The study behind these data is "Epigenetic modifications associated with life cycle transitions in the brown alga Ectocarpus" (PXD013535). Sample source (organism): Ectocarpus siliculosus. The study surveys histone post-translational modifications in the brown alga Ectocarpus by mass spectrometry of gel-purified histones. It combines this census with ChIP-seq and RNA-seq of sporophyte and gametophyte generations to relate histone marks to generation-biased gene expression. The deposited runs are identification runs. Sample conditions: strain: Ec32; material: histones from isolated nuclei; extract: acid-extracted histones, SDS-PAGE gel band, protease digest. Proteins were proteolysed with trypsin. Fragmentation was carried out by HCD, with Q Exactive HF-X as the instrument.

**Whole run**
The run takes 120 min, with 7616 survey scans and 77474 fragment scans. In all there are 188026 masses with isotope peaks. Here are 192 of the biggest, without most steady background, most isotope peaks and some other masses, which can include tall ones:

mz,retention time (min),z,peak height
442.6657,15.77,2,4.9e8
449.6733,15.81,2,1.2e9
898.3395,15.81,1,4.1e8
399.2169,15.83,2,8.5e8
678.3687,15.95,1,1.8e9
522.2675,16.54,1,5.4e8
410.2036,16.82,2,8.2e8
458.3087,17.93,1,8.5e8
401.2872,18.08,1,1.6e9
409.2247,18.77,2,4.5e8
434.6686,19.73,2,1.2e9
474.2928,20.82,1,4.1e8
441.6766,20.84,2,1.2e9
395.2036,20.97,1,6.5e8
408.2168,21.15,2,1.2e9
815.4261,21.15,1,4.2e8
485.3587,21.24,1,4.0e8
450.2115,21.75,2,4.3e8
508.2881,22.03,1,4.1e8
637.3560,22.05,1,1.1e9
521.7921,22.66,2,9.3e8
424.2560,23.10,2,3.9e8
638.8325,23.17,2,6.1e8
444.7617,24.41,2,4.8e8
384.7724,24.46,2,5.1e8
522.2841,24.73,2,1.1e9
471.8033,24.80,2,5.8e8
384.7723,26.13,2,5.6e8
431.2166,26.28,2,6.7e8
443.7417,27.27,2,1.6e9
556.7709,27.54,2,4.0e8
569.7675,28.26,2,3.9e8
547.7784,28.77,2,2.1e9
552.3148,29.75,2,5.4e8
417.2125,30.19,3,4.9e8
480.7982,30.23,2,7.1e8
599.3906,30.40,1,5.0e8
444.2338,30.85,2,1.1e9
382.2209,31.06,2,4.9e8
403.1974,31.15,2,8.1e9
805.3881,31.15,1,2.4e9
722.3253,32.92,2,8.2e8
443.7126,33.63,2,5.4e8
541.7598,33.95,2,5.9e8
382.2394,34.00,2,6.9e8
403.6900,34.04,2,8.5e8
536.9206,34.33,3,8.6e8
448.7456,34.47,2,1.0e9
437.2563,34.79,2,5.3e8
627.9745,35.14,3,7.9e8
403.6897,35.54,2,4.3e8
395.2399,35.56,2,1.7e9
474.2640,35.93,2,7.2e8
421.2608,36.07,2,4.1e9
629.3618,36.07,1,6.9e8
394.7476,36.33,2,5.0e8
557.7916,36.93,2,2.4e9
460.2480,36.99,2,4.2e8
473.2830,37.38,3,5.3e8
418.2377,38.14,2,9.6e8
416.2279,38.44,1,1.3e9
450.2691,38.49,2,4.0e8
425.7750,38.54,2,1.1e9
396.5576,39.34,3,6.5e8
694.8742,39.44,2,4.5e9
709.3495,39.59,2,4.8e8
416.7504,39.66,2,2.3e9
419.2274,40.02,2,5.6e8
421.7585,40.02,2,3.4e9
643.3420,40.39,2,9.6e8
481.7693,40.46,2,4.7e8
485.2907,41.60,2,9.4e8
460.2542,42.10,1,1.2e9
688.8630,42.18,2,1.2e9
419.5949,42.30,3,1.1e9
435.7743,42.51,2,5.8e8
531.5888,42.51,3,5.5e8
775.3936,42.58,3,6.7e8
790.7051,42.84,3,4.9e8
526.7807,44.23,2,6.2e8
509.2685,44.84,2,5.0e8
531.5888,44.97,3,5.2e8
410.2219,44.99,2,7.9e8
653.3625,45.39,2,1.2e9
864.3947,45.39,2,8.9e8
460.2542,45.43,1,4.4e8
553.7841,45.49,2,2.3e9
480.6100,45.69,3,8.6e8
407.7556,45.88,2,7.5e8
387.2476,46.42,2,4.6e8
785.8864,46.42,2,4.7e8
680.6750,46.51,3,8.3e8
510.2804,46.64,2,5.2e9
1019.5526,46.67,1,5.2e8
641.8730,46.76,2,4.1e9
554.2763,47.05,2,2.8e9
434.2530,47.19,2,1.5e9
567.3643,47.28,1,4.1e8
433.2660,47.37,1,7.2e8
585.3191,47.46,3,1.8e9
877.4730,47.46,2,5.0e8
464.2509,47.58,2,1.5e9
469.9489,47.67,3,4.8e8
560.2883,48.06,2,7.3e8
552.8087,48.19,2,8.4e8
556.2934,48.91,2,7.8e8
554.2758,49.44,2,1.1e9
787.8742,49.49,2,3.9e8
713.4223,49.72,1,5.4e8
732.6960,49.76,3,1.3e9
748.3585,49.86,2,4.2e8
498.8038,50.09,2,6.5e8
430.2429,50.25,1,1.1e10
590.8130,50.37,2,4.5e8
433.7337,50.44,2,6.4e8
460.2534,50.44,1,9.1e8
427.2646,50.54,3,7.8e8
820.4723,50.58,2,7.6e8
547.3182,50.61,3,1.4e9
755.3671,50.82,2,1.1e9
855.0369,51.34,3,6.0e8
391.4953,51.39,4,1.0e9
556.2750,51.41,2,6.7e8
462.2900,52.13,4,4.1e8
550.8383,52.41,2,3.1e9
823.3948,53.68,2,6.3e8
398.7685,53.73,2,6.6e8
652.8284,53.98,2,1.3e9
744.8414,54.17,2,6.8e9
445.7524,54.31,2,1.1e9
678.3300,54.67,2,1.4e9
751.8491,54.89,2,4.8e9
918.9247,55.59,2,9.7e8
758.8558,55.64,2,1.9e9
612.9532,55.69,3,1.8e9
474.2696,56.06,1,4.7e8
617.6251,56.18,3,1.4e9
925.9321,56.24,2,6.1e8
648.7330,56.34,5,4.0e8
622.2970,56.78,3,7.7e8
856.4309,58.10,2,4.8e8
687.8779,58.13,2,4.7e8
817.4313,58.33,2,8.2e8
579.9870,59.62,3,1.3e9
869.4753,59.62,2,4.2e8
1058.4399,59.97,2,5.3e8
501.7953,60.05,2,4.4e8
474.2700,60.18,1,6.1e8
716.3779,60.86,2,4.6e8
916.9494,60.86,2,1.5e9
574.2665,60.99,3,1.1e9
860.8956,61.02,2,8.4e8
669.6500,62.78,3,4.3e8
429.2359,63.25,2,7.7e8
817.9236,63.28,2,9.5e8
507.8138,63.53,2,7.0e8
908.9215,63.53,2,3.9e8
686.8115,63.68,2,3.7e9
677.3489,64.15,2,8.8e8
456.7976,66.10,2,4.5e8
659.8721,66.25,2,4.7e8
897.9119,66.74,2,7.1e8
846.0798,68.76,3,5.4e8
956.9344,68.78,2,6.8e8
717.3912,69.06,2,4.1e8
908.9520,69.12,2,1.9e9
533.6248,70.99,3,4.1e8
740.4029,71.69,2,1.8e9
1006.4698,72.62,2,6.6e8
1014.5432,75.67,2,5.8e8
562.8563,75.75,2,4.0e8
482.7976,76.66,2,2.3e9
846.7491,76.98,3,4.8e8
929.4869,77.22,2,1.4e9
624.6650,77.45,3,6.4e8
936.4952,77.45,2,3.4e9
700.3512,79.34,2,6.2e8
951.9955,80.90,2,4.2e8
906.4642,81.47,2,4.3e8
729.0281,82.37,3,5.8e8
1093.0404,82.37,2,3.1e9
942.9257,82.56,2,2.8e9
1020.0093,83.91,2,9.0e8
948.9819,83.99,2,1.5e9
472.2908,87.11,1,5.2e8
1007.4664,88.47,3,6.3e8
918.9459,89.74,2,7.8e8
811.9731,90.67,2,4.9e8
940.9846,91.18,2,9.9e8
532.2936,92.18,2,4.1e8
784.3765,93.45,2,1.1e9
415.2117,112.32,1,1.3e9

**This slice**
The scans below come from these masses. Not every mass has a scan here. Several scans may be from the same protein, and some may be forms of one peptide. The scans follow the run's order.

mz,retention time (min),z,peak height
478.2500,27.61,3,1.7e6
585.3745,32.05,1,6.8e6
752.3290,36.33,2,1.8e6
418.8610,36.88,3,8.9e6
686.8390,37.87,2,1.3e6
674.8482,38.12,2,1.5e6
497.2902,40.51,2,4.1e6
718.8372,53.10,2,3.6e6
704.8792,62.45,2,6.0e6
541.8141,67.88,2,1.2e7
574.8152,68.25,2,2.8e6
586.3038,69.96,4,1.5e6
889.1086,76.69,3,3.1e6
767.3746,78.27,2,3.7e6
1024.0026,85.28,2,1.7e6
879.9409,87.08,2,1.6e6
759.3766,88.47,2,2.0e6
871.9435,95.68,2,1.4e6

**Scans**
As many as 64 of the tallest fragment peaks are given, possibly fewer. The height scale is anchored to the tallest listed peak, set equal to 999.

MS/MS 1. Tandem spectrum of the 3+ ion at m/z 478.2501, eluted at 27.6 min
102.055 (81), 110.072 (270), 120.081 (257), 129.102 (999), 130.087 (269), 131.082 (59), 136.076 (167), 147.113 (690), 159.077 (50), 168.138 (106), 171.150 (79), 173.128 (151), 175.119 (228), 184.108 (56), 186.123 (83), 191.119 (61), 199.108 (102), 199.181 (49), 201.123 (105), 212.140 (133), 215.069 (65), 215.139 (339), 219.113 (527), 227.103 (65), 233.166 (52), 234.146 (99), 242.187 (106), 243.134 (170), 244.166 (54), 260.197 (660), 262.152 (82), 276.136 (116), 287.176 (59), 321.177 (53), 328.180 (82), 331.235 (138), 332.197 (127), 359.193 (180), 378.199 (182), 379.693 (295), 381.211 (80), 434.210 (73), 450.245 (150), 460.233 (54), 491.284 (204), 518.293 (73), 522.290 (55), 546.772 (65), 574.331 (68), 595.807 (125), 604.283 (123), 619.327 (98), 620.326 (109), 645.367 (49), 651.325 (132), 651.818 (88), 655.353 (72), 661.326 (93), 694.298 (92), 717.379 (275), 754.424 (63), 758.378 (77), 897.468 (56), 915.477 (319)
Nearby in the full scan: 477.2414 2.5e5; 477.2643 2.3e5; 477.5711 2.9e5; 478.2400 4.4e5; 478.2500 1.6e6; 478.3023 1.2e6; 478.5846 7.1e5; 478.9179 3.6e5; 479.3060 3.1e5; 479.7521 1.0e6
Fragment annotation: 147.113 = y1 +K, 234.146 = y2 +S, 321.177 = y3 +S, 378.199 = y4 +G, 491.284 = y5 +L, 620.326 = y6 +E, 717.379 = y7 +P, 359.193 = y7^2, 915.477 = y9 +PT, 522.290 = y10^2 +K, 595.807 = y11^2 +M[Oxidation], 243.134 = b2 +LE, 129.102 = y1-H2O, 130.087 = y1-NH3, 897.468 = y9-H2O, 651.325 = y12-H2O^2, 651.818 = y12-NH3^2, 215.139 = a2, 102.055 = Imm-E
Assignment: LEM[Oxidation]KPTPELGSSK, probability 0.99

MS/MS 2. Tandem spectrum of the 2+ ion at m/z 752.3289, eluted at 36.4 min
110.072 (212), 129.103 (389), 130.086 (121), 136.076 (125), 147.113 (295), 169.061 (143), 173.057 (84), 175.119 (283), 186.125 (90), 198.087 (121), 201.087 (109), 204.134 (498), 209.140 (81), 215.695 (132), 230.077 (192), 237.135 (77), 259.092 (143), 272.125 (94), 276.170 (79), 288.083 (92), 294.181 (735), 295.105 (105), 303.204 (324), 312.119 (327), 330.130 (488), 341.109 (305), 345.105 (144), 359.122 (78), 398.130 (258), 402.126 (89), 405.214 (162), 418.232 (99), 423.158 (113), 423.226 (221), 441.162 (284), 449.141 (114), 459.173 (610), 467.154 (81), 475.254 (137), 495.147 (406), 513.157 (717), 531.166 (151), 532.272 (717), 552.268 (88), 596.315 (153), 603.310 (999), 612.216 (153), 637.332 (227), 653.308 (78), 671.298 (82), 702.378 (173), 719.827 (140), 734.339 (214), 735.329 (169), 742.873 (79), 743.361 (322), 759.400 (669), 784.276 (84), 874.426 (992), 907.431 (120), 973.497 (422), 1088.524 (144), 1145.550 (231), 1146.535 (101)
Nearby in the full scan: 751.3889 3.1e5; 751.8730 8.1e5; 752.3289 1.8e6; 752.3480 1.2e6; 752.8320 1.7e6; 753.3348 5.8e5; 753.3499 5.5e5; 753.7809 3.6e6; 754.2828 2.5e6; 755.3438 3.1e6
Fragment annotation: 147.113 = y1 +K, 204.134 = y2 +G, 303.204 = y3 +V, 418.232 = y4 +D, 475.254 = y5 +G, 532.272 = y6 +G, 603.310 = y7 +A, 702.378 = y8 +V, 759.400 = y9 +G, 874.426 = y10 +D, 973.497 = y11 +V, 1088.524 = y12 +D, 1145.550 = y13 +G, 359.122 = b4, 531.166 = b6 +GD, 129.103 = y1-H2O, 130.086 = y1-NH3, 186.125 = y2-H2O, 169.061 = b2-H2O, 341.109 = b4-H2O, 398.130 = b5-H2O, 513.157 = b6-H2O, 784.276 = b9-H2O, 173.057 = internal GD, 230.077 = internal GGD, 272.125 = internal GDV, 288.083 = internal DGD, 330.130 = internal DVD, 345.105 = internal GDGD
Assignment: EGGDGDVDGVAGGDVGK, probability 0.99

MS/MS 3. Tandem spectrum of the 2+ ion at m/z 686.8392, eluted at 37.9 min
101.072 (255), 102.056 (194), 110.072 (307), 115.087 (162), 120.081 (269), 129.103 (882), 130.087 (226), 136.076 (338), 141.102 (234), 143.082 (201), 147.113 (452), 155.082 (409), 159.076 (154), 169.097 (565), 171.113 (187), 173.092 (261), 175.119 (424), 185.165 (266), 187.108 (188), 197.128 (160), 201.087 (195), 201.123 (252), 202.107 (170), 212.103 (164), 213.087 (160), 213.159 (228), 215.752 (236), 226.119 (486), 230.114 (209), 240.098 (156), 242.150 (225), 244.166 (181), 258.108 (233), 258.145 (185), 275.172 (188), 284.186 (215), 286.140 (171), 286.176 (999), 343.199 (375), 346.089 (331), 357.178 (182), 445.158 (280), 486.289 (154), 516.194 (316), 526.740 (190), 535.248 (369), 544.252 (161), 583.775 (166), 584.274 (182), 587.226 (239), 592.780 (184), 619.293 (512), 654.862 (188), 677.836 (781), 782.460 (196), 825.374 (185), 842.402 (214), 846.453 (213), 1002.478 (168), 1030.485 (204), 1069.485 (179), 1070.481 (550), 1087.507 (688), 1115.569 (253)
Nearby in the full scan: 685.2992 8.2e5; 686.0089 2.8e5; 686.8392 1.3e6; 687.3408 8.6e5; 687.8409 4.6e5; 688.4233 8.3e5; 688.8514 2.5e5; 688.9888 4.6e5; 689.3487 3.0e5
Fragment annotation: 286.176 = y3 +PAV, 343.199 = y4 +G, 1002.478 = y10, 1115.569 = y11 +L, 258.108 = b2 +QE, 357.178 = b6^2, 842.402 = b7 +E, 1030.485 = b9 +ST, 1087.507 = b10 +G, 544.252 = b10^2, 592.780 = b11^2 +P, 171.113 = y2-H2O, 240.098 = b2-H2O, 825.374 = b7-NH3, 1069.485 = b10-H2O, 1070.481 = b10-NH3, 535.248 = b10-H2O^2, 583.775 = b11-H2O^2, 584.274 = b11-NH3^2, 619.293 = b12-H2O^2, 101.072 = a1, 230.114 = a2, 677.836 = precursor-H2O^2, 226.119 = internal GPA, 102.056 = Imm-E
Assignment: QELDRAESTGPAV, probability 0.99

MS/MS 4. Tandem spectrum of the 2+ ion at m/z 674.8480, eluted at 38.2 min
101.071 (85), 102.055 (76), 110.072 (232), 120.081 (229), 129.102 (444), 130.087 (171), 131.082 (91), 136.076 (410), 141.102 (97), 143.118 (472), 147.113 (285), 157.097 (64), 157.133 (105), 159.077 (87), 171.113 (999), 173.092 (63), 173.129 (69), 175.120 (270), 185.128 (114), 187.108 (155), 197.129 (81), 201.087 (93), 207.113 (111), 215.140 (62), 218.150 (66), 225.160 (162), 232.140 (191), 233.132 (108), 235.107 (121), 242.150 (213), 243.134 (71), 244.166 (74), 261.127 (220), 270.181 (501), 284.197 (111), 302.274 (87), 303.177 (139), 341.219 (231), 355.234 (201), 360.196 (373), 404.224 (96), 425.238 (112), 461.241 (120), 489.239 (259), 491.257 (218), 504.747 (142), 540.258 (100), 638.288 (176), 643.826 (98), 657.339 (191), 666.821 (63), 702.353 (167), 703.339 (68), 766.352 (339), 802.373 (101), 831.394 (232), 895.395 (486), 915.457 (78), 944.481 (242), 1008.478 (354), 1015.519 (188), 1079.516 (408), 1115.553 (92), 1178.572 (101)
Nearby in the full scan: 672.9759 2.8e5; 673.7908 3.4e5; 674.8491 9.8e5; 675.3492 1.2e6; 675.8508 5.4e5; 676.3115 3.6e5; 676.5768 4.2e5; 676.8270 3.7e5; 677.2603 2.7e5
Fragment annotation: 175.120 = y1 +R, 232.140 = y2 +G, 303.177 = y3 +A, 404.224 = y4 +T, 491.257 = y5 +S, 638.288 = y6 +M[Oxidation], 766.352 = y7 +Q, 895.395 = y8 +E, 1008.478 = y9 +L, 504.747 = y9^2, 1079.516 = y10 +A, 540.258 = y10^2, 171.113 = b2 +VA, 270.181 = b3 +V, 341.219 = b4 +A, 702.353 = y7-CH4SO, 831.394 = y8-CH4SO, 944.481 = y9-CH4SO, 1015.519 = y10-CH4SO, 143.118 = a2, 157.133 = internal AL-CO, 173.092 = internal TA, 185.128 = internal AL, 215.140 = internal LE-CO, 242.150 = internal AVA, 243.134 = internal LE, 284.197 = internal VAL, 355.234 = internal AVAL, 101.071 = Imm-Q, 102.055 = Imm-E
Assignment: VAVALEQM[Oxidation]STAGR, probability 0.99

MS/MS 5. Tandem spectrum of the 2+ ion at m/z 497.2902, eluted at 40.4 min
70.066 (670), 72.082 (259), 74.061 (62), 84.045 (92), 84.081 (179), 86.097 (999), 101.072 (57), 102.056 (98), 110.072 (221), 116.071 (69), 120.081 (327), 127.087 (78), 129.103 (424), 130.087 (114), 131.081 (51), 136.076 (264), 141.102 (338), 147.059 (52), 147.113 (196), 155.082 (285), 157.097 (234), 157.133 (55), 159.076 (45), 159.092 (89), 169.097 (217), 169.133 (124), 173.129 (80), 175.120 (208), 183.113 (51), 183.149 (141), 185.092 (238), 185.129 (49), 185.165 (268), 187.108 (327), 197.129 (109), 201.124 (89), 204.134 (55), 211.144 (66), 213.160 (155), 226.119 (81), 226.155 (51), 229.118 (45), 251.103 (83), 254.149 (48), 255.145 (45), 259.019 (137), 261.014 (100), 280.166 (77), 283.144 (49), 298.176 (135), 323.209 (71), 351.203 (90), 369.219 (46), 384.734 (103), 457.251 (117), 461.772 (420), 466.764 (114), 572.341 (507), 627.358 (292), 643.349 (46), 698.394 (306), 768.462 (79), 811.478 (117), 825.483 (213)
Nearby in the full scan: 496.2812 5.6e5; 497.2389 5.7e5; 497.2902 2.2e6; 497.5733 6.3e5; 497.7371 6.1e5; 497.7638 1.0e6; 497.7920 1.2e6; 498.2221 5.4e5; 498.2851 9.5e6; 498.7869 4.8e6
Fragment annotation: 147.113 = y1 +K, 572.341 = y6, 768.462 = y8 +PV, 384.734 = y8^2, 825.483 = y9 +G, 461.772 = y10^2 +P, 169.097 = b2 +AP, 226.119 = b3 +G, 129.103 = y1-H2O, 130.087 = y1-NH3, 141.102 = a2, 254.149 = internal GPV, 351.203 = internal PGPV, 70.066 = Imm-P, 72.082 = Imm-V, 74.061 = Imm-T, 84.081 = Imm-K-NH3, 86.097 = Imm-L/I
Assignment: APGPVPGIGTK, probability 0.99

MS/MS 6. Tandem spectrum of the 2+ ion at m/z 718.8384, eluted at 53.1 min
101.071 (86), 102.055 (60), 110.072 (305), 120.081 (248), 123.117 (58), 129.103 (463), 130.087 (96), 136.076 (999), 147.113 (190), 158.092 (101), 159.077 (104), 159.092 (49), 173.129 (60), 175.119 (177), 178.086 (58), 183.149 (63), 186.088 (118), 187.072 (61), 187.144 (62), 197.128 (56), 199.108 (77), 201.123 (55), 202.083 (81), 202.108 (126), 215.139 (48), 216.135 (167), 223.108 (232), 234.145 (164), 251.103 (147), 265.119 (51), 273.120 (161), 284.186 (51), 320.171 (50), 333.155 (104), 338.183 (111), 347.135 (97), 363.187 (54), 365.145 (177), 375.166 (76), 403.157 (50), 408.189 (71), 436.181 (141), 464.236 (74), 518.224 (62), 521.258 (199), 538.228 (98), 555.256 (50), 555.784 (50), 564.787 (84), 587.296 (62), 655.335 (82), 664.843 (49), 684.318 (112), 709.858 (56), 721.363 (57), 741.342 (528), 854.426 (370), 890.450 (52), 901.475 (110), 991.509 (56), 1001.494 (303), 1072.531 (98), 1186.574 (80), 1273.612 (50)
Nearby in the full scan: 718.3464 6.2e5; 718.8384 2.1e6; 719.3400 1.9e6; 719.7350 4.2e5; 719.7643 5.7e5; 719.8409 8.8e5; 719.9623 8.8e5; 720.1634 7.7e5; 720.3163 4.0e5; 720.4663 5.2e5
Fragment annotation: 147.113 = y1 +K, 234.145 = y2 +S, 363.187 = y3 +E, 464.236 = y4 +T, 521.258 = y5 +G, 684.318 = y6 +Y, 741.342 = y7 +G, 854.426 = y8 +L, 1001.494 = y9 +F, 1072.531 = y10 +A, 1186.574 = y11 +N, 1273.612 = y12 +S, 251.103 = b2 +YS, 365.145 = b3 +N, 436.181 = b4 +A, 129.103 = y1-H2O, 130.087 = y1-NH3, 216.135 = y2-H2O, 347.135 = b3-H2O, 223.108 = a2, 408.189 = a4, 158.092 = internal NA-CO, 159.077 = internal GT, 186.088 = internal NA, 202.083 = internal SN, 273.120 = internal SNA, 333.155 = internal NAF, 102.055 = Imm-E, 120.081 = Imm-F, 136.076 = Imm-Y
Assignment: YSNAFLGYGTESK, probability 0.99

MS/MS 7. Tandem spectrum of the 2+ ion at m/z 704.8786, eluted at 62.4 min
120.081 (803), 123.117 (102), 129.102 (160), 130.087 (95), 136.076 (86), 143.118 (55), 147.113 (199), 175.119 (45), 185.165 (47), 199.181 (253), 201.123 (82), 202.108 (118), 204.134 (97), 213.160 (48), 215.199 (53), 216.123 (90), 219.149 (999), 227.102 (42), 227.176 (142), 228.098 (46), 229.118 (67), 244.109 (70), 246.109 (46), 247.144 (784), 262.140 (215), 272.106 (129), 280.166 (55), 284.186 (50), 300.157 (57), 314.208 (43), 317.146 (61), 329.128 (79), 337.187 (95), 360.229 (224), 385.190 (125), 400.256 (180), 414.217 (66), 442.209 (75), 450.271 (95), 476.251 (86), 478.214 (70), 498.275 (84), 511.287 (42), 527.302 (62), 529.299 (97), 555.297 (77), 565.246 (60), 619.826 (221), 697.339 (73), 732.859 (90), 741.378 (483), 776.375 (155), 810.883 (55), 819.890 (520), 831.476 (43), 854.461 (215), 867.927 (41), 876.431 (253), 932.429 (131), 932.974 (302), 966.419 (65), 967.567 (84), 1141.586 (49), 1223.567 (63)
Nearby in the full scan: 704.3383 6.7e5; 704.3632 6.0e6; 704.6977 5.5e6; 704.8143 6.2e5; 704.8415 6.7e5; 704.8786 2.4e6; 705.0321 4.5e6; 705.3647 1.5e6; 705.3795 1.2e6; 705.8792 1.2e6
Fragment annotation: 147.113 = y1 +K, 204.134 = y2 +G, 400.256 = y4 +PV, 529.299 = y5 +E, 741.378 = y7 +PD, 854.461 = y8 +I, 1141.586 = y10 +C[Propionamide]I, 619.826 = y11^2 +P, 442.209 = b4, 555.297 = b5 +I, 129.102 = y1-H2O, 130.087 = y1-NH3, 511.287 = y5-H2O, 143.118 = a2, 414.217 = a4, 527.302 = a5
Assignment: LGPC[Propionamide]IIPDEPVGK, probability 0.90

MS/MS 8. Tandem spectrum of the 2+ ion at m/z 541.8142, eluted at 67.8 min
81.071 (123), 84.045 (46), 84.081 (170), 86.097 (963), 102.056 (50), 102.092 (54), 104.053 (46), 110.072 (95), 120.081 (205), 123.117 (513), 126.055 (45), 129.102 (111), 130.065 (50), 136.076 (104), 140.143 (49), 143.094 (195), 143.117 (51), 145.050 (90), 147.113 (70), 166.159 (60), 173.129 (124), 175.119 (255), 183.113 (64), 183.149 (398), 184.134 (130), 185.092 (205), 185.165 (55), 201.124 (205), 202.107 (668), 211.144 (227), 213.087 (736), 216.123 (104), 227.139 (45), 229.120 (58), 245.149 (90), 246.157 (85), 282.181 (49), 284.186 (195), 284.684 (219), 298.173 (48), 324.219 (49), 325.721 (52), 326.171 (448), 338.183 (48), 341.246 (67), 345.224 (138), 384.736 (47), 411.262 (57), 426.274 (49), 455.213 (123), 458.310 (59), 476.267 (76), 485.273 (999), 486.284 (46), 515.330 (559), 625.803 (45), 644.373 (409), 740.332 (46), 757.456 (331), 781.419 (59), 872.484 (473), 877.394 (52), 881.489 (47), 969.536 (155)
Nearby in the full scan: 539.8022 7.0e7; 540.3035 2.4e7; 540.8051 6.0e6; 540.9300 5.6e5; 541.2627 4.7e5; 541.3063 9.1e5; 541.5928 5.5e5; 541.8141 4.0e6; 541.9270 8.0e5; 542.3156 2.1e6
Fragment annotation: 175.119 = y1 +R, 246.157 = y2 +A, 345.224 = y3 +V, 458.310 = y4 +I, 515.330 = y5 +G, 644.373 = y6 +E, 757.456 = y7 +L, 872.484 = y8 +D, 969.536 = y9 +P, 485.273 = y9^2, 211.144 = b2 +LP, 326.171 = b3 +D, 476.267 = y9-H2O^2, 183.149 = a2, 298.173 = a3, 185.092 = internal PD-CO, 201.124 = internal DL-CO, 213.087 = internal PD, 229.120 = internal DL, 455.213 = internal PDLE, 84.045 = Imm-E-H2O, 86.097 = Imm-L/I, 102.056 = Imm-E
Assignment: LPDLEGIVAR, probability 0.99

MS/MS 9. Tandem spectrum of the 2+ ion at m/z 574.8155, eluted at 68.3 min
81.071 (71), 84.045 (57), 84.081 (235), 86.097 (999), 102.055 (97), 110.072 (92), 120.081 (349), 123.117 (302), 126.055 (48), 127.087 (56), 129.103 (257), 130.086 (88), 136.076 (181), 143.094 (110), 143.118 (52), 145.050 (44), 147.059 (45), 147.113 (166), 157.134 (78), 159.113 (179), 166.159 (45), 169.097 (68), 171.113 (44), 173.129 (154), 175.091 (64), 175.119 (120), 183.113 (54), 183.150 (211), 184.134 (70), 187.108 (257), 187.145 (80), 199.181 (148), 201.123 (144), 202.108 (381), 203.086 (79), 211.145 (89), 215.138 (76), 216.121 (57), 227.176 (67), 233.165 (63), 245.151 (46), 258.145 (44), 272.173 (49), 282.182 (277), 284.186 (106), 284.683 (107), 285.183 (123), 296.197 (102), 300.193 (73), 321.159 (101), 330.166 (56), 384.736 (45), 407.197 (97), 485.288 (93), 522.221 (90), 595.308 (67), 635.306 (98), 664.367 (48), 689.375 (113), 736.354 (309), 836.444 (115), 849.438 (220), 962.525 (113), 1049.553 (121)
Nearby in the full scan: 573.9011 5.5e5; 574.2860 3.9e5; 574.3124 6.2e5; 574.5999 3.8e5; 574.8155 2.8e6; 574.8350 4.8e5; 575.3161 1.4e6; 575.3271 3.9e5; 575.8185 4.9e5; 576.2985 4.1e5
Fragment annotation: 147.113 = y1 +K, 407.197 = y3 +ME, 522.221 = y4 +D, 635.306 = y5 +L, 736.354 = y6 +T, 849.438 = y7 +L, 962.525 = y8 +L, 1049.553 = y9 +S, 187.108 = b2 +VS, 300.193 = b3 +L, 129.103 = y1-H2O, 130.086 = y1-NH3, 258.145 = y2-H2O, 169.097 = b2-H2O, 282.182 = b3-H2O, 159.113 = a2, 330.166 = internal TLD, 84.045 = Imm-E-H2O, 84.081 = Imm-K-NH3, 86.097 = Imm-L/I, 102.055 = Imm-E
Assignment: VSLLTLDMEK, probability 0.99

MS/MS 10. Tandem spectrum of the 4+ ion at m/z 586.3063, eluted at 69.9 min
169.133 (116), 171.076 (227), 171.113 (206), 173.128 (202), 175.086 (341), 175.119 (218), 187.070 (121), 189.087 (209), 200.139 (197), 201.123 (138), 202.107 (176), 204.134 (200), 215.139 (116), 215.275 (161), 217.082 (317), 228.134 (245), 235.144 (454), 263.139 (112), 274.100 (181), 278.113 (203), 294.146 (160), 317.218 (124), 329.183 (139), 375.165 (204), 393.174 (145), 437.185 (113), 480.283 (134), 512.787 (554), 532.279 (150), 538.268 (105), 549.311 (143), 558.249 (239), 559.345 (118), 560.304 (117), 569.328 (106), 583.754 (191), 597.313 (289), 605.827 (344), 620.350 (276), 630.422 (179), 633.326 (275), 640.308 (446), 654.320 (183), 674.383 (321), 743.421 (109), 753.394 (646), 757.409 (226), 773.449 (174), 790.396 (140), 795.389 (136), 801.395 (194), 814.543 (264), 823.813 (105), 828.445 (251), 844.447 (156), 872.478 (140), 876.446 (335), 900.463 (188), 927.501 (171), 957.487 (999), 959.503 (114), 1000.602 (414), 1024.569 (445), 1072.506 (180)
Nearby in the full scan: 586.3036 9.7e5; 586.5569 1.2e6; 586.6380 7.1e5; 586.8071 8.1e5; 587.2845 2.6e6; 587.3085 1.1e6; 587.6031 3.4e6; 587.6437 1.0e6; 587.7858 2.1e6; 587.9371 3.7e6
Fragment annotation: 294.146 = y2 +M[Oxidation]K, 633.326 = y5 +PEI, 876.446 = y15^2, 263.139 = b2 +VY, 569.328 = y5-CH4SO, 844.447 = y15-CH4SO^2, 790.396 = b14-NH3^2, 959.503 = b17-H2O^2, 235.144 = a2
Assignment: VYNLTPFLHYHPGGIPEIM[Oxidation]K, probability 0.60
Apparently also in the isolation window: TDGFLC[Carbamidomethyl]YLGK/2 at m/z 587.28, with 204.134 = y2, 217.082 = b2, 317.218 = y3, 480.283 = y4, 640.308 = y5, 753.394 = y6, 900.463 = y7, 957.487 = y8

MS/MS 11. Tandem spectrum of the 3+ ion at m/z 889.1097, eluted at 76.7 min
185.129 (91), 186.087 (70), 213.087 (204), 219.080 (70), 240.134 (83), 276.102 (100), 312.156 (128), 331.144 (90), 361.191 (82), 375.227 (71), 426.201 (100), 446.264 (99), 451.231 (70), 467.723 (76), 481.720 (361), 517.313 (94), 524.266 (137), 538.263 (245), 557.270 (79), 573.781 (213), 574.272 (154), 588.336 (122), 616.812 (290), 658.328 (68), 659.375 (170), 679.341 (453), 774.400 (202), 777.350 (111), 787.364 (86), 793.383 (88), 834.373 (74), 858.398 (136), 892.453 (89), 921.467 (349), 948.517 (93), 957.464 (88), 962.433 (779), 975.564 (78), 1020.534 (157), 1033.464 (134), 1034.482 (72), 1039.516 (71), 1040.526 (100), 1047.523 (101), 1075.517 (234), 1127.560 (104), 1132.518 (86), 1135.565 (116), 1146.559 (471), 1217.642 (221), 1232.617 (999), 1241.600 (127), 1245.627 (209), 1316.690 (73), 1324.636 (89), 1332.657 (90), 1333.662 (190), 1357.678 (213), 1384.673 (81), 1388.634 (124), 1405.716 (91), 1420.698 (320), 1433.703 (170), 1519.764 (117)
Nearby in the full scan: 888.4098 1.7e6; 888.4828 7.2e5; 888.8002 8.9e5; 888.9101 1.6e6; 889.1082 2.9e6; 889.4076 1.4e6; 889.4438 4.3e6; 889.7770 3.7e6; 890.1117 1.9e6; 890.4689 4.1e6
Fragment annotation: 375.227 = y3 +VEK, 446.264 = y4 +A, 588.336 = y6 +AA, 659.375 = y7 +A, 774.400 = y8 +D, 921.467 = y9 +F, 1020.534 = y10 +V, 1135.565 = y11 +D, 1232.617 = y12 +P, 616.812 = y12^2, 1333.662 = y13 +T, 1420.698 = y14 +S, 1519.764 = y15 +V, 557.270 = b5, 777.350 = b7 +GY, 834.373 = b8 +G, 962.433 = b9 +Q, 481.720 = b9^2, 1075.517 = b10 +I, 538.263 = b10^2, 1146.559 = b11 +A, 573.781 = b11^2, 1245.627 = b12 +V, 1332.657 = b13 +S, 1433.703 = b14 +T, 1047.523 = a10, 1405.716 = a14, 185.129 = internal IA, 186.087 = internal GQ, 213.087 = internal PD, 312.156 = internal PDV
Assignment: IDRGDGYGQIAVSTPDVFDAAAAVEK, probability 0.99

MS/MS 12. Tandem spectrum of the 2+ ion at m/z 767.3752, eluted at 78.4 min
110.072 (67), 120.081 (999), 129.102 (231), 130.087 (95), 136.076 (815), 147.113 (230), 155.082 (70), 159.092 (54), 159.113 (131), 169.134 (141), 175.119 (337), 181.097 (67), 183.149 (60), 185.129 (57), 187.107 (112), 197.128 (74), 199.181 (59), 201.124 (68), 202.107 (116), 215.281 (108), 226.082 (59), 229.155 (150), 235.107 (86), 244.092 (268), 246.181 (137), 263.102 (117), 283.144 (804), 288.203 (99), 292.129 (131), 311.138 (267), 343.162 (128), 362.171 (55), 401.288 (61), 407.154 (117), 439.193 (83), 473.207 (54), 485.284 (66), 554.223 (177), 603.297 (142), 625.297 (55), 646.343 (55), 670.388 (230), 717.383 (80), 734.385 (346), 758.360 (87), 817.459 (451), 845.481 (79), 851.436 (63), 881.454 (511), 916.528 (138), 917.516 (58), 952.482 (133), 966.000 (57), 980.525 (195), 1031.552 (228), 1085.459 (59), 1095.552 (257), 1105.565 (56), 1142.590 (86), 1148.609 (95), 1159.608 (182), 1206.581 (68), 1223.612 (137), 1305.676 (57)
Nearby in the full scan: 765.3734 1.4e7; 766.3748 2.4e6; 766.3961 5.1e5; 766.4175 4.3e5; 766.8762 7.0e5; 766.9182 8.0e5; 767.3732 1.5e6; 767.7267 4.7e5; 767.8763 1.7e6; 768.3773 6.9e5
Fragment annotation: 175.119 = y1 +R, 288.203 = y2 +L, 401.288 = y3 +L, 734.385 = y6 +GM[Oxidation]E, 881.454 = y7 +F, 980.525 = y8 +V, 1095.552 = y9 +D, 1223.612 = y10 +Q, 311.138 = b2 +FY, 554.223 = b4 +QD, 670.388 = y6-CH4SO, 817.459 = y7-CH4SO, 916.528 = y8-CH4SO, 1031.552 = y9-CH4SO, 1159.608 = y10-CH4SO, 1206.581 = y10-NH3, 603.297 = y10-H2O^2, 283.144 = a2, 244.092 = internal QD, 292.129 = internal YQ, 343.162 = internal QDV, 362.171 = internal DVF, 407.154 = internal YQD, 120.081 = Imm-F, 136.076 = Imm-Y
Assignment: FYQDVFGM[Oxidation]ELLR, probability 0.99

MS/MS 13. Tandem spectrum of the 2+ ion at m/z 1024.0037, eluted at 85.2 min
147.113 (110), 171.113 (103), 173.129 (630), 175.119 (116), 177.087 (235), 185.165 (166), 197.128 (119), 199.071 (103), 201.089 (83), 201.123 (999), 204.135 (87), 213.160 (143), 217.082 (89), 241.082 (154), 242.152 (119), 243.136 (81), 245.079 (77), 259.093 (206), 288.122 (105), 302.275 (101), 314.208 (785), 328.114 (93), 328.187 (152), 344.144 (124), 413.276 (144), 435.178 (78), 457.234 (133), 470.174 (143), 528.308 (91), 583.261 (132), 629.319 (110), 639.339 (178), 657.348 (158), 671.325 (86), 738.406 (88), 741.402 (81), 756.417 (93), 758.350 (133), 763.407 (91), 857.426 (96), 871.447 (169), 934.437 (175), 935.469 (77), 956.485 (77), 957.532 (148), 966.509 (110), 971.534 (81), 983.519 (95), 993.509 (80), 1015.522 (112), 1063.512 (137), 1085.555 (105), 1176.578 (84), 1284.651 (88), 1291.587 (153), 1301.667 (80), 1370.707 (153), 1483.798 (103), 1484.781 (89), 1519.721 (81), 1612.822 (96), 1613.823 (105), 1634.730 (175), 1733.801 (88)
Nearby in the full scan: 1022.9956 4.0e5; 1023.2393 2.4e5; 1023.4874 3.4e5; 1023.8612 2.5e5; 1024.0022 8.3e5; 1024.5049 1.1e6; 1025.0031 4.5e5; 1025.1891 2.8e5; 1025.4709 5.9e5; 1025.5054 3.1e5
Fragment annotation: 177.087 = y2 +SA, 435.178 = y4 +EE, 934.437 = y8, 1176.578 = y10 +IE, 1291.587 = y11 +D, 1519.721 = y13 +EV, 1634.730 = y14 +D, 1733.801 = y15 +V, 201.123 = b2 +TV, 314.208 = b3 +L, 413.276 = b4 +V, 528.308 = b5 +D, 657.348 = b6 +E, 756.417 = b7 +V, 871.447 = b8 +D, 1370.707 = b12, 1483.798 = b13 +L, 1612.822 = b14 +E, 288.122 = y3-H2O, 639.339 = b6-H2O, 738.406 = b7-H2O, 966.509 = b9-H2O, 173.129 = a2, 185.165 = internal VL-CO, 199.071 = internal ES-H2O, 213.160 = internal VL, 217.082 = internal ES, 241.082 = internal EE-H2O, 243.136 = internal IE, 245.079 = internal DE, 259.093 = internal EE, 328.187 = internal LVD, 344.144 = internal VDE, 457.234 = internal LVDE, 1613.823 = b14 iso1
Assignment: TVLVDEVDIEKELEEESA, probability 0.99

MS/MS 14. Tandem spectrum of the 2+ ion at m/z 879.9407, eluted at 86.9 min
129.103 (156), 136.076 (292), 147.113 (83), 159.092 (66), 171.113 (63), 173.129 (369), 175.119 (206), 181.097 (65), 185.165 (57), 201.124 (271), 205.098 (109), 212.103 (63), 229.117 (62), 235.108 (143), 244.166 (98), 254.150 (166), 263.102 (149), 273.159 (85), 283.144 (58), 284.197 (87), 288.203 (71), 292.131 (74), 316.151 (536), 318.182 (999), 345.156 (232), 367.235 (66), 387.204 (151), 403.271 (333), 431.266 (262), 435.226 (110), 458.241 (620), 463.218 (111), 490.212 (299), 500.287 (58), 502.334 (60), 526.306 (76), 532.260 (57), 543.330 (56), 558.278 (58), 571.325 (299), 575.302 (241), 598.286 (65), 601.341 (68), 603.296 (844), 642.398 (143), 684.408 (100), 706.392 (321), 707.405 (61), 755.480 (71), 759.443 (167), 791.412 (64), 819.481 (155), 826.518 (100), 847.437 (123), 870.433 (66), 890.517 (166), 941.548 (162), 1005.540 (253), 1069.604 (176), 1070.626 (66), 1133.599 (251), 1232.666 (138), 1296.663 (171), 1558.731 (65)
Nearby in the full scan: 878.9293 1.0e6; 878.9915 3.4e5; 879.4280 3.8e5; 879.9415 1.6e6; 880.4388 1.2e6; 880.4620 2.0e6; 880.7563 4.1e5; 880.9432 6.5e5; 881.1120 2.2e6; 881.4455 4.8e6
Fragment annotation: 175.119 = y1 +R, 288.203 = y2 +L, 502.334 = y4 +TL, 706.392 = y6 +GM[Oxidation], 819.481 = y7 +L, 890.517 = y8 +A, 1005.540 = y9 +D, 1133.599 = y10 +Q, 1296.663 = y11 +Y, 201.124 = b2 +SI, 316.151 = b3 +D, 463.218 = b4 +F, 642.398 = y6-CH4SO, 755.480 = y7-CH4SO, 826.518 = y8-CH4SO, 941.548 = y9-CH4SO, 1069.604 = y10-CH4SO, 1232.666 = y11-CH4SO, 173.129 = a2, 435.226 = a4, 136.076 = Imm-Y
Assignment: SIDFYQDALGM[Oxidation]TLLR, probability 0.99

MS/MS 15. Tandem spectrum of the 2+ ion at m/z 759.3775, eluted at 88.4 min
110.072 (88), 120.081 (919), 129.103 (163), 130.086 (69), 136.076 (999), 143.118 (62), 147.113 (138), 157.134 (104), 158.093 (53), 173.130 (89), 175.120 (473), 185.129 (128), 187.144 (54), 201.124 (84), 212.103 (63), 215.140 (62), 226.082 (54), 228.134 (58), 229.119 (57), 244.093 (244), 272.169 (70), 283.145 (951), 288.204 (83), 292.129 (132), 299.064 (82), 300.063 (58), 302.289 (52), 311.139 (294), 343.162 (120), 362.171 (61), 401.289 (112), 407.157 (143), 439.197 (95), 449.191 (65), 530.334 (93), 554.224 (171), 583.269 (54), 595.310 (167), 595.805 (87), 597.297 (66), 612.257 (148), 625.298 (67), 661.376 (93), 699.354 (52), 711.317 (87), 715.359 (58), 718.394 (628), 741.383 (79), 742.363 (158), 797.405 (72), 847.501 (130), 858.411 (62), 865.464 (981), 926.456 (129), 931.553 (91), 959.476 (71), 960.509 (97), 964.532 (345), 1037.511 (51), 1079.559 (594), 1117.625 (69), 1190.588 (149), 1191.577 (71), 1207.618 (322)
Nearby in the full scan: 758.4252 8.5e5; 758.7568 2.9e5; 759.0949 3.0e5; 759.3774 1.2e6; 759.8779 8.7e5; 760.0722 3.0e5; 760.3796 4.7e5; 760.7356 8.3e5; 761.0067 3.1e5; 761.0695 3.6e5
Compared with scan 12, the neutral mass is about 16.00 Da lighter. Shared peaks include scan 12's b2, b4, y1, y2 and y3. Moved by the same mass: that scan's y6 to 718.394, y7 to 865.464, y8 to 964.532, y9 to 1079.559, y10 to 1207.618.
Fragment annotation: 175.120 = y1 +R, 288.204 = y2 +L, 401.289 = y3 +L, 530.334 = y4 +E, 661.376 = y5 +M, 718.394 = y6 +G, 865.464 = y7 +F, 964.532 = y8 +V, 1079.559 = y9 +D, 1207.618 = y10 +Q, 311.139 = b2 +FY, 439.197 = b3 +Q, 554.224 = b4 +D, 158.093 = y1-NH3, 1190.588 = y10-NH3, 595.310 = y10-H2O^2, 595.805 = y10-NH3^2, 283.145 = a2, 244.093 = internal QD, 292.129 = internal YQ, 343.162 = internal QDV, 362.171 = internal DVF, 407.157 = internal YQD, 120.081 = Imm-F, 136.076 = Imm-Y
Assignment: FYQDVFGMELLR, probability 0.99

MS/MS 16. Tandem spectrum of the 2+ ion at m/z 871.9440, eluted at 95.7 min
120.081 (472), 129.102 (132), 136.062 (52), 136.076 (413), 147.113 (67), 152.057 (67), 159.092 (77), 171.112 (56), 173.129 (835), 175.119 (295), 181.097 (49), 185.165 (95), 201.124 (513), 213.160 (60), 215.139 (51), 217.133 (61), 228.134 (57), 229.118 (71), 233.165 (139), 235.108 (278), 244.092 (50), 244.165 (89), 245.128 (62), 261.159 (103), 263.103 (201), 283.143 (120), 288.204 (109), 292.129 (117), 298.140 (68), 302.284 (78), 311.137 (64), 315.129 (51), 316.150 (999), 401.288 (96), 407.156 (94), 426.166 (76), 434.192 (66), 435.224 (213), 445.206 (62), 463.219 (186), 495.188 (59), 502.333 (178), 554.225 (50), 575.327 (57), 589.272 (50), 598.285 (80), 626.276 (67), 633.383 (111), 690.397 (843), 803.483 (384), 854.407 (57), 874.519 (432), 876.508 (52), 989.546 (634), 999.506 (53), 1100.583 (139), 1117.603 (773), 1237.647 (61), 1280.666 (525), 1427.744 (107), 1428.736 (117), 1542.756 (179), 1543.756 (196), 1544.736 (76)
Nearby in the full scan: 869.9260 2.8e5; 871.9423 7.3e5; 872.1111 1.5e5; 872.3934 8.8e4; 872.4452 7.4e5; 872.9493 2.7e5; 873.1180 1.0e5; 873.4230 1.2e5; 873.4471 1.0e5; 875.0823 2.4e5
Compared with scan 14, this peptide measures about 15.99 Da lighter. Recurring here: scan 14's b2, b3, b4, y1, y2 and y4. Moved by the same mass: that scan's y6 to 690.397, y7 to 803.483, y8 to 874.519, y9 to 989.546, y10 to 1117.603.
Fragment annotation: 175.119 = y1 +R, 288.204 = y2 +L, 401.288 = y3 +L, 502.333 = y4 +T, 690.397 = y6 +GM, 803.483 = y7 +L, 874.519 = y8 +A, 989.546 = y9 +D, 1117.603 = y10 +Q, 1280.666 = y11 +Y, 1427.744 = y12 +F, 1542.756 = y13 +D, 201.124 = b2 +SI, 316.150 = b3 +D, 463.219 = b4 +F, 1100.583 = y10-NH3, 298.140 = b3-H2O, 445.206 = b4-H2O, 173.129 = a2, 435.224 = a4, 171.112 = internal LG, 215.139 = internal TL, 229.118 = internal ID, 235.108 = internal DF-CO, 244.092 = internal QD, 263.103 = internal DF, 283.143 = internal FY-CO, 292.129 = internal YQ, 311.137 = internal FY, 315.129 = internal QDA, 407.156 = internal YQD, 426.166 = internal DFY, 554.225 = internal DFYQ, 120.081 = Imm-F, 136.076 = Imm-Y, 1428.736 = y12 iso1, 1543.756 = y13 iso1
Assignment: SIDFYQDALGMTLLR, probability 0.99

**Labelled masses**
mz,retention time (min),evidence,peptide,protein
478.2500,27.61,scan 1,LEM[Oxidation]KPTPELGSSK,VOC domain-containing protein (D7FRI2)
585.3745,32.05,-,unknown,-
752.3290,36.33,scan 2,EGGDGDVDGVAGGDVGK,Similar to Cytochrome b5 reductase 4 (D7FWC5)
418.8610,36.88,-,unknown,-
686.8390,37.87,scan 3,QELDRAESTGPAV,Similar to Cytochrome b5 reductase 4 (D7FWC5)
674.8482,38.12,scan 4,VAVALEQM[Oxidation]STAGR,Similar to Cytochrome b5 reductase 4 (D7FWC5)
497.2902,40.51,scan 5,APGPVPGIGTK,VOC domain-containing protein (D7FRI2)
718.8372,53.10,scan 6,YSNAFLGYGTESK,VOC domain-containing protein (D7FRI2)
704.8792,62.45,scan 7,LGPC[Propionamide]IIPDEPVGK,VOC domain-containing protein (D7FRI2)
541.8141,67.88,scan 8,LPDLEGIVAR,VOC domain-containing protein (D7FRI2)
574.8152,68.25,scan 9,VSLLTLDMEK,VOC domain-containing protein (D7FRI2)
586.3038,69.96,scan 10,VYNLTPFLHYHPGGIPEIM[Oxidation]K (uncertain),"Similar to Cytochrome b5 reductase 4 (D7FWC5), if the peptide is right"
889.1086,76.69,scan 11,IDRGDGYGQIAVSTPDVFDAAAAVEK,VOC domain-containing protein (D7FRI2)
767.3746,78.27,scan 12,FYQDVFGM[Oxidation]ELLR,VOC domain-containing protein (D7FRI2)
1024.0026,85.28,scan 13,TVLVDEVDIEKELEEESA,VOC domain-containing protein (D7FRI2)
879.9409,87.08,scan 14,SIDFYQDALGM[Oxidation]TLLR,VOC domain-containing protein (D7FRI2)
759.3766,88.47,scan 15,FYQDVFGMELLR,VOC domain-containing protein (D7FRI2)
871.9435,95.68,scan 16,SIDFYQDALGMTLLR,VOC domain-containing protein (D7FRI2)

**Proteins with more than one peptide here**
- Scans 1, 5, 6, 7, 8, 9, 11, 12, 13, 14, 15 and 16: 10 peptides of VOC domain-containing protein (Esi_0215_0009, D7FRI2). These scans cover residues 78-90, 109-120, 129-141, 171-180, 197-209, 241-265, 302-327, 335-345 and 357-374 of its 374 residues.
- Scans 2, 3 and 4: 3 peptides of Similar to Cytochrome b5 reductase 4 (Esi_0302_0008, D7FWC5). These scans cover residues 113-155 of its 155 residues. Scan 10 may belong here too.